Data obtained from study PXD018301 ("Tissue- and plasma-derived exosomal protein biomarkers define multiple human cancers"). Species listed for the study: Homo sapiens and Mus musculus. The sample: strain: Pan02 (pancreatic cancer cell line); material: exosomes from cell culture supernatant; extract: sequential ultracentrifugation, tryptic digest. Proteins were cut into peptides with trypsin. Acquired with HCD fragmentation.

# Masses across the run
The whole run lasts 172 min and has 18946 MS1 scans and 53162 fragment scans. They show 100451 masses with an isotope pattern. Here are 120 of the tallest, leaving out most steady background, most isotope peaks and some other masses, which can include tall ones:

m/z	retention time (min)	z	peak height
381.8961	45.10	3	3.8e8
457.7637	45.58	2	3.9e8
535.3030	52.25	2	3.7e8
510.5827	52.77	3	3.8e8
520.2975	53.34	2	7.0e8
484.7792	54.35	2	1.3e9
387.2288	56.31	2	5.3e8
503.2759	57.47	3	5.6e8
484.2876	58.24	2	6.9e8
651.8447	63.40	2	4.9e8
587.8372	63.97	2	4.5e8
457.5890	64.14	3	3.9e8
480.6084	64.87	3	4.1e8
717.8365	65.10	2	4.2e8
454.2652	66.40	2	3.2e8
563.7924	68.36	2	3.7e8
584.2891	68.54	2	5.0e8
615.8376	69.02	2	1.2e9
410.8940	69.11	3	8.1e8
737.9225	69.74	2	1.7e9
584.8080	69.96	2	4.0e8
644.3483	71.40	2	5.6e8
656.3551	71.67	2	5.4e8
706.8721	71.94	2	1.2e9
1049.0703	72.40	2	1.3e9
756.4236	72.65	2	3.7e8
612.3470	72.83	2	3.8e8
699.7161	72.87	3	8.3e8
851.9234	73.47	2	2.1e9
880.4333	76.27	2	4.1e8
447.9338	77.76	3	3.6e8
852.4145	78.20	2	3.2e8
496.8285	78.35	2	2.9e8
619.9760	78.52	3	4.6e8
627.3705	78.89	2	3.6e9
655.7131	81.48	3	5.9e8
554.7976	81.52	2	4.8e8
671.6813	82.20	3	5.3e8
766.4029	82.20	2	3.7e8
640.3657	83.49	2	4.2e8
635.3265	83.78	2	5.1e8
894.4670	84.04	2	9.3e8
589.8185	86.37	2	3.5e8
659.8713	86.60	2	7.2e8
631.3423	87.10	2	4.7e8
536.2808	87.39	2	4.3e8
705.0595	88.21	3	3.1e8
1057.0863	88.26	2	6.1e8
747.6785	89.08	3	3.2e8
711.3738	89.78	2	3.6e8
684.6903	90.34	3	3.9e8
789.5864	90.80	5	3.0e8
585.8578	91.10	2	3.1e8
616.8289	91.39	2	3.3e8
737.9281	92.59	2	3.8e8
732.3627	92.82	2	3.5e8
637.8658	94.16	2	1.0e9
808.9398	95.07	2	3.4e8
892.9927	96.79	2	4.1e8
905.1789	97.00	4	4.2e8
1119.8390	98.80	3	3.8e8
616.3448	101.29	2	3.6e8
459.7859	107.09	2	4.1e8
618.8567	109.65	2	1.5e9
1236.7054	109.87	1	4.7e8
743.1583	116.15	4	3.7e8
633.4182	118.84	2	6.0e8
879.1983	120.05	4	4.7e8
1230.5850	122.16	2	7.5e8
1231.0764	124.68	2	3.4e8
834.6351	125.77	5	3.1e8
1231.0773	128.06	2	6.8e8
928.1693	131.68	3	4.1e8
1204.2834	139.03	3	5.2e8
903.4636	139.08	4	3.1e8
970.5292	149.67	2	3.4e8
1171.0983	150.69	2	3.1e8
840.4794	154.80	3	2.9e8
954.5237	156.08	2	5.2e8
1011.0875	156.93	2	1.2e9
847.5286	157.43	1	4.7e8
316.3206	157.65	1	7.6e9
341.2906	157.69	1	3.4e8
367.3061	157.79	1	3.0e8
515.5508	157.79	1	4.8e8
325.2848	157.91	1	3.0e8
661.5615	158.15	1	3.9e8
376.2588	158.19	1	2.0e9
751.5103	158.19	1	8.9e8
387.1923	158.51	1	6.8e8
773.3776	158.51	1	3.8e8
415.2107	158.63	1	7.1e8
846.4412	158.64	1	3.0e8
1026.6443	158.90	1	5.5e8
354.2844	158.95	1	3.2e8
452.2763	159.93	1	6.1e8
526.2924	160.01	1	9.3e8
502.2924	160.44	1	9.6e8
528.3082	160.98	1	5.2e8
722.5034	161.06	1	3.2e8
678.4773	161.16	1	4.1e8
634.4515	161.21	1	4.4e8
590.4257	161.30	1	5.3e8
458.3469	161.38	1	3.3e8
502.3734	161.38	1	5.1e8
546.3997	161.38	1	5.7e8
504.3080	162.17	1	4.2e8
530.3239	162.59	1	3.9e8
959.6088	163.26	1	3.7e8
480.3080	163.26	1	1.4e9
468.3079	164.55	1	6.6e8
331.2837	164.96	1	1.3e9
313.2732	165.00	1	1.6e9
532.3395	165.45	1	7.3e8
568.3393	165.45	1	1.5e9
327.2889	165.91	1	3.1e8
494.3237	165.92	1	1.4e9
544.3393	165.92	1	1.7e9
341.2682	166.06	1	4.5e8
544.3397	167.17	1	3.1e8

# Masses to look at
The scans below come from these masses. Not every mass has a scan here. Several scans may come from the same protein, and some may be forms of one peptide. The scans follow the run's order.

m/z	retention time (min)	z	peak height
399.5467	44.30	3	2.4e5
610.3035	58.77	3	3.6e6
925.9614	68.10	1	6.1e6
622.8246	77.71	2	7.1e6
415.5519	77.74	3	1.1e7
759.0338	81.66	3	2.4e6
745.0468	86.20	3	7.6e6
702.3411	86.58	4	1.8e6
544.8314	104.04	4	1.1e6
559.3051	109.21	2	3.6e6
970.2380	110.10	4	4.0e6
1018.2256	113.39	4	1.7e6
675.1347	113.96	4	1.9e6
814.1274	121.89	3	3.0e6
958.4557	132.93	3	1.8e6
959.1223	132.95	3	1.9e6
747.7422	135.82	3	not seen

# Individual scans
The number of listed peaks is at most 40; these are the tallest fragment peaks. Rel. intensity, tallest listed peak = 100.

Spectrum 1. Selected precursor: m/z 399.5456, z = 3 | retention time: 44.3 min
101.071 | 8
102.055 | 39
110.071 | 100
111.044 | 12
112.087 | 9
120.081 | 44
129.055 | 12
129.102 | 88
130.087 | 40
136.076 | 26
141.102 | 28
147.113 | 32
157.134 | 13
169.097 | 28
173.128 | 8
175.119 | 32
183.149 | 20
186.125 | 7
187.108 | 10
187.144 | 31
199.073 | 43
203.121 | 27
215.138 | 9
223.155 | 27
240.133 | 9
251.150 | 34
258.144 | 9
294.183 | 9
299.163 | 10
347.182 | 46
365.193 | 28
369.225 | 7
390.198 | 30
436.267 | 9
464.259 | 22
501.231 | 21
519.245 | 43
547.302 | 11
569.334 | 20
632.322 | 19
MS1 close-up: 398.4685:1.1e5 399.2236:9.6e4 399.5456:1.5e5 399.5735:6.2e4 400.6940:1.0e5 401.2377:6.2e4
Top hit: HINVTIEGGEK 99%
Protein: Multidrug resistance-associated protein 1 (Abcc1, O35379)
Peak identities: 102.055 [E immonium], 110.071 [H immonium], 129.102 [y1-H2O], 130.087 [y1-NH3], 147.113 [y1], 187.144 [TI-CO internal], 215.138 [TI internal], 223.155 [a2], 251.150 [b2], 258.144 [y2-H2O], 347.182 [b3-H2O], 365.193 [b3], 390.198 [y4], 436.267 [a4], 464.259 [b4], 501.231 [y5-H2O], 519.245 [y5], 547.302 [b5-H2O], 632.322 [y6]

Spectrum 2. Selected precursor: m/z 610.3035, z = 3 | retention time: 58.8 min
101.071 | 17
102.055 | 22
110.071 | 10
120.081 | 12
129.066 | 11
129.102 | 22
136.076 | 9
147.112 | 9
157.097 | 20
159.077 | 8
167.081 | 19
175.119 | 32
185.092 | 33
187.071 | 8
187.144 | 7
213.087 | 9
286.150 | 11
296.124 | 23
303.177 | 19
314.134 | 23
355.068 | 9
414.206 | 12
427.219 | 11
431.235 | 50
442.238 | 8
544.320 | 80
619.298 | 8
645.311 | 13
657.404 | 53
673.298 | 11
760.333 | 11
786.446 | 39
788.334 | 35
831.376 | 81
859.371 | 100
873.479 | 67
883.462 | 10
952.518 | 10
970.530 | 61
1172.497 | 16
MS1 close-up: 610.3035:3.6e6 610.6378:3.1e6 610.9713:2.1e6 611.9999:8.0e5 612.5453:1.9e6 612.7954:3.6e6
Top hit: GEVREC(cam)GAPSELLQQR 99%
Protein: Multidrug resistance-associated protein 1 (Abcc1, O35379)
Peak identities: 101.071 [Q immonium], 102.055 [E immonium], 129.066 [GA internal], 157.097 [PS-CO internal], 159.077 [a2], 167.081 [PS-H2O internal], 175.119 [y1], 185.092 [PS internal], 187.071 [b2], 286.150 [RE internal], 296.124 [PSE-H2O internal], 303.177 [y2], 314.134 [PSE internal], 414.206 [y3-NH3], 427.219 [PSEL internal], 431.235 [y3], 442.238 [b4], 544.320 [y4], 657.404 [y5], 786.446 [y6], 788.334 [b7], 831.376 [a8], 859.371 [b8], 873.479 [y7], 952.518 [y8-H2O], 970.530 [y8], 1172.497 [b11]

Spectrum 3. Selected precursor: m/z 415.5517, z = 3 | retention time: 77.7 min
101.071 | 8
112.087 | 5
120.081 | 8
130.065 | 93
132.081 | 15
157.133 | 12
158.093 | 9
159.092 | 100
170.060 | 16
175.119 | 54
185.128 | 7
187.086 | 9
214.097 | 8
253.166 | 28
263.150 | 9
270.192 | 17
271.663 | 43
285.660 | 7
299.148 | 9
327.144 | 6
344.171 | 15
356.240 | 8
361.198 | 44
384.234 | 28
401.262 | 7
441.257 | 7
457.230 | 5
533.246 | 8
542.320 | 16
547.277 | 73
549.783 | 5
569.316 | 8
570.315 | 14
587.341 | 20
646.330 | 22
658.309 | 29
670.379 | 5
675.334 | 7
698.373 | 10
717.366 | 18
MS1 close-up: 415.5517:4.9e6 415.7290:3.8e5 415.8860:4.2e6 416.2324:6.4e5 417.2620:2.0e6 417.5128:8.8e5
Top hit: LRNWQWWR 99%
Protein: Myosin-9 (Myh9, Q8VDD5) (or a close relative)
Peak identities: 101.071 [Q immonium], 112.087 [R-NH3 immonium], 158.093 [y1-NH3], 159.092 [W immonium], 175.119 [y1], 253.166 [b2-NH3], 270.192 [b2], 285.660 [b4++], 344.171 [y2-NH3], 356.240 [a3], 361.198 [y2], 384.234 [b3], 457.230 [RNW internal], 542.320 [a4], 547.277 [y3], 570.315 [b4], 658.309 [y4-NH3], 670.379 [a5], 675.334 [y4], 698.373 [b5]

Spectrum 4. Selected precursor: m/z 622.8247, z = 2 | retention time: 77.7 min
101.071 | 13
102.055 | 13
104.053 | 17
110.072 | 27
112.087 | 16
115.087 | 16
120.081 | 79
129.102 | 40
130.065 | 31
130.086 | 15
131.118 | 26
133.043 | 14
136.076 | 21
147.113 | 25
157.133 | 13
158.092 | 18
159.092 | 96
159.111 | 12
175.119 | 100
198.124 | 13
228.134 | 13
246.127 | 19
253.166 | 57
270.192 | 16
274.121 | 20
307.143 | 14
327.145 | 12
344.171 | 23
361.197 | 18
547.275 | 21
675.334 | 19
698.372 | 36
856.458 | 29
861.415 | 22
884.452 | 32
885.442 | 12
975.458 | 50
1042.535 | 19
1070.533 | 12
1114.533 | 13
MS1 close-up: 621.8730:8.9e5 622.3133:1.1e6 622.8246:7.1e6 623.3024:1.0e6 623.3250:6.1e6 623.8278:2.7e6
Same neutral mass as scan 3, in a different charge state and at about the same time. Recurring here: that scan's b2, b5, y1, y2, y3 and y4.
Top hit: LRNWQWWR 99%
Protein: Myosin-9 (Myh9, Q8VDD5) (or a close relative)
Peak identities: 101.071 [Q immonium], 112.087 [R-NH3 immonium], 158.092 [y1-NH3], 159.092 [W immonium], 175.119 [y1], 253.166 [b2-NH3], 270.192 [b2], 344.171 [y2-NH3], 361.197 [y2], 547.275 [y3], 675.334 [y4], 698.372 [b5], 856.458 [a6], 861.415 [y5], 884.452 [b6], 975.458 [y6], 1042.535 [a7], 1070.533 [b7], 1114.533 [y7-NH3]

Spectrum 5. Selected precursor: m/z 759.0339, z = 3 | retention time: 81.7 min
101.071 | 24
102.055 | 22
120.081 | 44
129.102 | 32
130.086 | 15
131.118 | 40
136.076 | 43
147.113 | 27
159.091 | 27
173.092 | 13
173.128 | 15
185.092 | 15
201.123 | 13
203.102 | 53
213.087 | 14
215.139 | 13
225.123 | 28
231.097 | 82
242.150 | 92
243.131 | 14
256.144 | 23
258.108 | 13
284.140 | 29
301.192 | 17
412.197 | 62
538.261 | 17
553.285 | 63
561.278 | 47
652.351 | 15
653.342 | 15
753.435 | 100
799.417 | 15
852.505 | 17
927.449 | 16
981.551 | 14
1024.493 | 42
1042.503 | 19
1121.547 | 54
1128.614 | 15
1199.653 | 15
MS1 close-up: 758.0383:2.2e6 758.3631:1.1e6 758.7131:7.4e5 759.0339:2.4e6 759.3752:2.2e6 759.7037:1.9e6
Top hit: EAPWQIQETAPPSTWPHSGR 60%
Protein: Multidrug resistance-associated protein 1 (Abcc1, O35379), if the peptide is right
Peak identities: 101.071 [Q immonium], 102.055 [a1], 159.091 [W immonium], 173.092 [a2], 412.197 [y7-NH3++], 553.285 [y5], 561.278 [y10++], 653.342 [PWQIQ internal], 927.449 [y8], 1024.493 [y9], 1121.547 [y10]

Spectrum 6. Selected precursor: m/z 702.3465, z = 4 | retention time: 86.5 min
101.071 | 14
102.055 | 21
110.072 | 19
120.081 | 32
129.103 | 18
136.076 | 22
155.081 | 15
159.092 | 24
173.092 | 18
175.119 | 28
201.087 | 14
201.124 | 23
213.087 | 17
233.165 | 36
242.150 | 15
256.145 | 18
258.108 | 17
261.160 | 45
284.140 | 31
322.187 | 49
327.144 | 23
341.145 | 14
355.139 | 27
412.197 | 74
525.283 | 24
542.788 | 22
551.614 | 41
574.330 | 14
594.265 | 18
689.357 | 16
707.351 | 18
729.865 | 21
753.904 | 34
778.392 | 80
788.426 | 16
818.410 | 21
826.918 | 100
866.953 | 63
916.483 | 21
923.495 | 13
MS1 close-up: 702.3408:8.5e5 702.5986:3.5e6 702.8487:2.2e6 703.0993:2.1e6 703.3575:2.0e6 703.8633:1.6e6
Top hit: EAPWQIQETAPPSTWPHSGRVEFR 90%
Protein: Multidrug resistance-associated protein 1 (Abcc1, O35379)
Peak identities: 101.071 [Q immonium], 102.055 [a1], 110.072 [H immonium], 120.081 [F immonium], 159.092 [W immonium], 173.092 [a2], 175.119 [y1], 201.087 [b2], 242.150 [QI internal], 256.145 [PW-CO internal], 258.108 [QE internal], 284.140 [PW internal], 322.187 [y2], 412.197 [PWQ internal], 525.283 [PWQI internal], 542.788 [y9++], 551.614 [y14+++], 594.265 [b5-H2O], 707.351 [b6-H2O], 729.865 [y12++], 778.392 [y13++], 818.410 [y14-NH3++], 826.918 [y14++]

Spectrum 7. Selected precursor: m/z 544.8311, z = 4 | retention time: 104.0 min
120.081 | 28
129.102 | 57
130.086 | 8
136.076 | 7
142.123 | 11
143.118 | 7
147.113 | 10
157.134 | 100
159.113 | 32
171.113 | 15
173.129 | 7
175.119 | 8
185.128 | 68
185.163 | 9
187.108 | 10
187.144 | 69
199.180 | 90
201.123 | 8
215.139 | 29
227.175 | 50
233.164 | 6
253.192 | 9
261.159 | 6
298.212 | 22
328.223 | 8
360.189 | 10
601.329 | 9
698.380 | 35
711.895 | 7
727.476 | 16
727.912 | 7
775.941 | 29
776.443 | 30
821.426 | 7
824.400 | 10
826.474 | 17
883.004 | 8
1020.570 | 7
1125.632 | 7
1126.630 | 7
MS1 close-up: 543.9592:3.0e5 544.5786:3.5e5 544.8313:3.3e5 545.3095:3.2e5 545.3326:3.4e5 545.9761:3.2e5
Top hit: ALLLLTPTARPWDITRPLK via the M+1 peak 90%
Protein: Growth/differentiation factor 15 (Gdf15, Q9Z0J7)
Peak identities: 129.102 [y1-H2O], 130.086 [y1-NH3], 147.113 [y1], 157.134 [a2], 185.128 [b2], 298.212 [b3], 328.223 [LLT internal], 727.476 [y6], 775.941 [y13++], 776.443 [y13++ iso1], 826.474 [y14++], 883.004 [y15++], 1125.632 [y9], 1126.630 [y9 iso1]

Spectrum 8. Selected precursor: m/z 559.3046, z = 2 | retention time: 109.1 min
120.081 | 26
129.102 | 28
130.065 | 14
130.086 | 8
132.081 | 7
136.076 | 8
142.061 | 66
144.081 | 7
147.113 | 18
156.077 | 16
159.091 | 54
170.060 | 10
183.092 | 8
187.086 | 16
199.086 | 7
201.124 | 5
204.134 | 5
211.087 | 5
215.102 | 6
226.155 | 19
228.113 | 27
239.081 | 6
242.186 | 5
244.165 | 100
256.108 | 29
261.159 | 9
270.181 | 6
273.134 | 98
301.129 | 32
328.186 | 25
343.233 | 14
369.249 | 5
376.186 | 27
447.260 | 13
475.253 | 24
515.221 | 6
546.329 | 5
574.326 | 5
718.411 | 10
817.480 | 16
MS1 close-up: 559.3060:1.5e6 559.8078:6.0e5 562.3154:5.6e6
Top hit: (cam)-GWVDLFVPK 70%
Protein: Thyroxine-binding globulin (SERPINA7, P05543, Homo sapiens), if the peptide is right
Peak identities: 120.081 [F immonium], 129.102 [y1-H2O], 130.086 [y1-NH3], 147.113 [y1], 159.091 [W immonium], 215.102 [VD internal], 226.155 [y2-H2O], 244.165 [y2], 261.159 [LF internal], 273.134 [a2], 301.129 [b2], 328.186 [VDL internal], 343.233 [y3], 376.186 [DLF internal], 475.253 [VDLF internal], 515.221 [b4], 718.411 [y6], 817.480 [y7]

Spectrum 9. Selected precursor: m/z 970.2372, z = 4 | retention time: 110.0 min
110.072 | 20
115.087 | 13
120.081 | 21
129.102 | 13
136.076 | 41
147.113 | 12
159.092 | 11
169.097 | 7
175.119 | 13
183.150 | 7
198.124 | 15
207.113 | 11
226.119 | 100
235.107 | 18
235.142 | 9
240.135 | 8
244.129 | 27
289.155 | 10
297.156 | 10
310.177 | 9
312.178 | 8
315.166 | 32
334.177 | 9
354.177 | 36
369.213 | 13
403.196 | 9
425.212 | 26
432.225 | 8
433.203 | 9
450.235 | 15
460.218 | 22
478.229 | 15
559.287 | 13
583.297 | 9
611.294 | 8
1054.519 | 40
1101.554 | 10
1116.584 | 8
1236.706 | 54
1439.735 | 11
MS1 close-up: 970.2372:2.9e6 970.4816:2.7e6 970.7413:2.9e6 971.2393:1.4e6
Top hit: GSVAYVPQQAWIQNDSLRENILFGHPLQENYYK 60%
Protein: Multidrug resistance-associated protein 1 (Abcc1, O35379), if the peptide is right
Peak identities: 110.072 [H immonium], 120.081 [F immonium], 129.102 [y1-H2O], 136.076 [Y immonium], 147.113 [y1], 159.092 [W immonium], 207.113 [AY-CO internal], 226.119 [b3-H2O], 235.107 [AY internal], 244.129 [b3], 297.156 [b4-H2O], 310.177 [y2], 315.166 [b4], 334.177 [VAY internal], 354.177 [PQQ internal], 425.212 [PQQA internal], 450.235 [a5], 460.218 [b5-H2O], 478.229 [b5], 559.287 [b6-H2O], 611.294 [PQQAW internal], 1054.519 [y8]

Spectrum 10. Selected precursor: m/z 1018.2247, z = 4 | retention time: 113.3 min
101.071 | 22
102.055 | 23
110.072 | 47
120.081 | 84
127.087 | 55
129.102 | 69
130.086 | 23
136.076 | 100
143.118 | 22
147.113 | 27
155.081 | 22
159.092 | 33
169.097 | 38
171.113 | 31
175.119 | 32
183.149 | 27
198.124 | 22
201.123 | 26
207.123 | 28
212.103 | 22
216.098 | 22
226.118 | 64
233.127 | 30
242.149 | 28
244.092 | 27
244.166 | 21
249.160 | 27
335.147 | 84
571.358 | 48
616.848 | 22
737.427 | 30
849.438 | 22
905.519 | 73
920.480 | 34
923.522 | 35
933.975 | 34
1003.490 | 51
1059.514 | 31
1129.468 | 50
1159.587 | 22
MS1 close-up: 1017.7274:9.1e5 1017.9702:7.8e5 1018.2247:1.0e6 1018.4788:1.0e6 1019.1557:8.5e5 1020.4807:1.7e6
Top hit: YGRRPYGVGLLIAGYDDMGPHIFQTC(cam)PSANYFDC(cam)R via the M+3 peak 55%
Protein: Proteasome subunit alpha type-1 (Psma1, Q9R1P4), if the peptide is right
Peak identities: 101.071 [Q immonium], 110.072 [H immonium], 120.081 [F immonium], 136.076 [Y immonium], 175.119 [y1], 242.149 [IAG internal], 335.147 [y2], 616.848 [b11++], 737.427 [b14++], 933.975 [b17++], 1129.468 [y9]

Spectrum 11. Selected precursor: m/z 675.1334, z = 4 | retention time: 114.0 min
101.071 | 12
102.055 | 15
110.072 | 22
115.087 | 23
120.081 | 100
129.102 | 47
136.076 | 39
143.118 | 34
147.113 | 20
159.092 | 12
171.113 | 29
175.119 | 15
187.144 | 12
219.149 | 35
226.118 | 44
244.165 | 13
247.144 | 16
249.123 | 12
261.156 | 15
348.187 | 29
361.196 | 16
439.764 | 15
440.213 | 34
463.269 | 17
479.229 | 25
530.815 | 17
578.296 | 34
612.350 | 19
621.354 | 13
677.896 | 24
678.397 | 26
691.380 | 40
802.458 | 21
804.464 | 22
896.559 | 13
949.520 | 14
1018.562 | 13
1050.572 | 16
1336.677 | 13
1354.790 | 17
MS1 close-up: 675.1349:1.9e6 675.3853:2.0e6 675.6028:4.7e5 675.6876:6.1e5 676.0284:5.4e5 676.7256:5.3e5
Top hit: TRILVTHGISYLPQVDVIIVMSGGK via the M+1 peak 90%
Protein: Multidrug resistance-associated protein 1 (Abcc1, O35379)
Peak identities: 101.071 [Q immonium], 110.072 [H immonium], 129.102 [y1-H2O], 136.076 [Y immonium], 147.113 [y1], 261.156 [y3], 348.187 [y4], 439.764 [b8++], 440.213 [PQVD internal], 479.229 [y5], 530.815 [b10-H2O++], 578.296 [y6], 612.350 [b11-H2O++], 621.354 [b11++], 677.896 [b12++], 678.397 [b12++ iso1], 691.380 [y7], 804.464 [y8], 1018.562 [y10], 1354.790 [b12]

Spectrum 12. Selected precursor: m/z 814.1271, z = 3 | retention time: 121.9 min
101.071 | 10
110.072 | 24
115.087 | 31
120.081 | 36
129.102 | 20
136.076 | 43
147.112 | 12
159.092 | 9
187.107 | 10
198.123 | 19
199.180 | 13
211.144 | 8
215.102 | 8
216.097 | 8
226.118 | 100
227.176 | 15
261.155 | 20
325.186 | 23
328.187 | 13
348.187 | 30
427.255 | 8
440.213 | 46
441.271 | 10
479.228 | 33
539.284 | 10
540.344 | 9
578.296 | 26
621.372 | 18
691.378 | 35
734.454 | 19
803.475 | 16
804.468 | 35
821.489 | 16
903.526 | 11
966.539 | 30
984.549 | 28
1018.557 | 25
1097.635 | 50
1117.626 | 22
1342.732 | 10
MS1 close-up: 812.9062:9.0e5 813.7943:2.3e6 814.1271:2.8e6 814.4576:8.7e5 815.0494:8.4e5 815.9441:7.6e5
Top hit: ILVTHGISYLPQVDVIIVMSGGK via the M+1 peak 99%
Protein: Multidrug resistance-associated protein 1 (Abcc1, O35379)
Peak identities: 101.071 [Q immonium], 110.072 [H immonium], 129.102 [y1-H2O], 136.076 [Y immonium], 147.112 [y1], 187.107 [y2-NH3], 198.123 [PQ-CO internal], 199.180 [a2], 211.144 [LP internal], 215.102 [VD internal], 226.118 [PQ internal], 227.176 [b2], 261.155 [y3], 325.186 [PQV internal], 328.187 [DVI internal], 348.187 [y4], 427.255 [VDVI internal], 440.213 [PQVD internal], 441.271 [DVII internal], 479.228 [y5], 539.284 [PQVDV internal], 578.296 [y6], 621.372 [b6], 691.378 [y7], 734.454 [b7], 803.475 [b8-H2O], 804.468 [y8], 821.489 [b8], 903.526 [y9], 966.539 [b9-H2O], 984.549 [b9], 1018.557 [y10], 1097.635 [b10], 1117.626 [y11], 1342.732 [y13]

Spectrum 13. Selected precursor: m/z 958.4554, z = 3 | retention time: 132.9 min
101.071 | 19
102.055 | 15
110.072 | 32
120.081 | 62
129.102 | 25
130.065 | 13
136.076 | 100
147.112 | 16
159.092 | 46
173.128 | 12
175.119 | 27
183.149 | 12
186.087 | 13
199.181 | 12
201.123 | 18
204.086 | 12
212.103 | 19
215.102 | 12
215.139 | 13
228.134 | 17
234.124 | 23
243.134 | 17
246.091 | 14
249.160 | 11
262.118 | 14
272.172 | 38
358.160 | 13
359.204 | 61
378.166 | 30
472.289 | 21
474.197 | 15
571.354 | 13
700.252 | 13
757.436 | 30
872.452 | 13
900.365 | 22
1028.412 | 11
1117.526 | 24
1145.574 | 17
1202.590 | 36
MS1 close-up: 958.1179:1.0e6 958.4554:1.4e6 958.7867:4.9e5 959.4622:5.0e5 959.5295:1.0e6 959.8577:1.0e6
Top hit: C(cam)C(cam)HLETVQATLEDLGWSDWVLSPR via the M+1 peak 99%
Protein: Growth/differentiation factor 15 (Gdf15, Q9Z0J7)
Peak identities: 101.071 [Q immonium], 102.055 [E immonium], 110.072 [H immonium], 159.092 [W immonium], 173.128 [TV-CO internal], 175.119 [y1], 201.123 [TV internal], 215.139 [TL internal], 228.134 [y4-NH3++], 243.134 [LE internal], 272.172 [y2], 358.160 [LED internal], 359.204 [y3], 472.289 [y4], 571.354 [y5], 700.252 [b5], 757.436 [y6], 872.452 [y7], 900.365 [b7], 1028.412 [b8], 1145.574 [y9], 1202.590 [y10]

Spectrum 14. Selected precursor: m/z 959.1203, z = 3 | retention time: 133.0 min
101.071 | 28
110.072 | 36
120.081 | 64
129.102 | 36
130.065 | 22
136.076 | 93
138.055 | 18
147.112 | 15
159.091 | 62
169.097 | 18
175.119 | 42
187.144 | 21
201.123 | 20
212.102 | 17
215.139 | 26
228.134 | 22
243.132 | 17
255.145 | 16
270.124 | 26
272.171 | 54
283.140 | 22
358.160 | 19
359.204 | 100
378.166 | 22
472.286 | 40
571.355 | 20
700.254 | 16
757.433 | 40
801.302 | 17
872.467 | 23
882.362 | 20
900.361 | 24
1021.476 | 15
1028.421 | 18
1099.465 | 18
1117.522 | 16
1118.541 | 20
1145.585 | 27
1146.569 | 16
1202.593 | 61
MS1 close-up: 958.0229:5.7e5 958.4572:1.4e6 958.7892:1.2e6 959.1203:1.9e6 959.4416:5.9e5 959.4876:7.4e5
Top hit: C(cam)C(cam)HLETVQATLEDLGWSDWVLSPR via the M+3 peak 99%
Protein: Growth/differentiation factor 15 (Gdf15, Q9Z0J7)
Peak identities: 101.071 [Q immonium], 110.072 [H immonium], 159.091 [W immonium], 175.119 [y1], 187.144 [TL-CO internal], 201.123 [TV internal], 215.139 [TL internal], 228.134 [y4-NH3++], 243.132 [LE internal], 255.145 [y2-NH3], 272.171 [y2], 358.160 [LED internal], 359.204 [y3], 472.286 [y4], 571.355 [y5], 700.254 [b5], 757.433 [y6], 801.302 [b6], 872.467 [y7], 882.362 [b7-H2O], 900.361 [b7], 1028.421 [b8], 1099.465 [b9], 1145.585 [y9], 1202.593 [y10]

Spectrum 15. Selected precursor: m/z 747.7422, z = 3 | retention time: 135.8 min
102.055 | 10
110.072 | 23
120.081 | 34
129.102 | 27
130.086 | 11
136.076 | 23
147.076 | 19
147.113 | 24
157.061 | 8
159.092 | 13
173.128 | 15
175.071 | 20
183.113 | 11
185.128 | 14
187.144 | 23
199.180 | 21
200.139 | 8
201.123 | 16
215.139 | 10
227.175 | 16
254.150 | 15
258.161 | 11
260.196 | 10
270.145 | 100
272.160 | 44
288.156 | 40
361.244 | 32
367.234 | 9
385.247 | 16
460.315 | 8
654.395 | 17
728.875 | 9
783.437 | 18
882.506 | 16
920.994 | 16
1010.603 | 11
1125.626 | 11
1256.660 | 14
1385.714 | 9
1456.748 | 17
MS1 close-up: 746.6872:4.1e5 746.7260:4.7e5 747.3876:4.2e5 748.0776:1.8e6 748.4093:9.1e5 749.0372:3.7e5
Top hit: SSLLSALLAEMDKVEGHVTLK 99%
Protein: Multidrug resistance-associated protein 1 (Abcc1, O35379)
Peak identities: 102.055 [E immonium], 110.072 [H immonium], 129.102 [y1-H2O], 130.086 [y1-NH3], 147.076 [a2], 147.113 [y1], 157.061 [b2-H2O], 173.128 [SL-CO internal], 175.071 [b2], 183.113 [SL-H2O internal], 185.128 [AL internal], 187.144 [TL-CO internal], 199.180 [LL-CO internal], 201.123 [SL internal], 215.139 [TL internal], 227.175 [LL internal], 254.150 [LSA-H2O internal], 260.196 [y2], 270.145 [b3-H2O], 272.160 [LSA internal], 288.156 [b3], 361.244 [y3], 385.247 [LLSA internal], 460.315 [y4], 654.395 [y6], 728.875 [y13++], 783.437 [y7], 882.506 [y8], 920.994 [y17++], 1010.603 [y9], 1125.626 [y10], 1256.660 [y11], 1385.714 [y12], 1456.748 [y13]

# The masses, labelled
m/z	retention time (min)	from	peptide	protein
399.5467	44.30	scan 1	HINVTIEGGEK	Abcc1
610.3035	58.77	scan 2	GEVREC(cam)GAPSELLQQR	Abcc1
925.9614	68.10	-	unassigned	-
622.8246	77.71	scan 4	LRNWQWWR	Myh9 (or a close relative)
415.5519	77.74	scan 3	LRNWQWWR	Myh9 (or a close relative)
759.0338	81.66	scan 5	EAPWQIQETAPPSTWPHSGR (uncertain)	Abcc1, if the peptide is right
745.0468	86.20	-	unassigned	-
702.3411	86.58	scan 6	EAPWQIQETAPPSTWPHSGRVEFR	Abcc1
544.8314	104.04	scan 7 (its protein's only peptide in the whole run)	ALLLLTPTARPWDITRPLK via the M+1 peak	Gdf15 (rests on one peptide)
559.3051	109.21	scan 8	(cam)-GWVDLFVPK (uncertain)	SERPINA7, if the peptide is right
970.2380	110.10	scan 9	GSVAYVPQQAWIQNDSLRENILFGHPLQENYYK (uncertain)	Abcc1, if the peptide is right
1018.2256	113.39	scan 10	YGRRPYGVGLLIAGYDDMGPHIFQTC(cam)PSANYFDC(cam)R via the M+3 peak (uncertain)	Psma1, if the peptide is right
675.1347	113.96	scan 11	TRILVTHGISYLPQVDVIIVMSGGK via the M+1 peak	Abcc1
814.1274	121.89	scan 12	ILVTHGISYLPQVDVIIVMSGGK via the M+1 peak	Abcc1
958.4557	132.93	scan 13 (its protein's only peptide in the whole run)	C(cam)C(cam)HLETVQATLEDLGWSDWVLSPR via the M+1 peak	Gdf15 (rests on one peptide)
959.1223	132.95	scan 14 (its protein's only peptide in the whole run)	C(cam)C(cam)HLETVQATLEDLGWSDWVLSPR via the M+3 peak	Gdf15 (rests on one peptide)
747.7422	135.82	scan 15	SSLLSALLAEMDKVEGHVTLK	Abcc1

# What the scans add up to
- Scans 1, 2, 6, 11, 12 and 15: 6 peptides of Multidrug resistance-associated protein 1 (Abcc1, O35379). These scans cover residues 685-705, 821-845, 1270-1293, 1309-1319 and 1500-1515 of its 1528 residues. Scans 5 and 9 may belong here too.
- Scans 7, 13 and 14: 2 peptides of Growth/differentiation factor 15 (Gdf15, Q9Z0J7). These scans cover residues 124-142 and 205-228 of its 303 residues.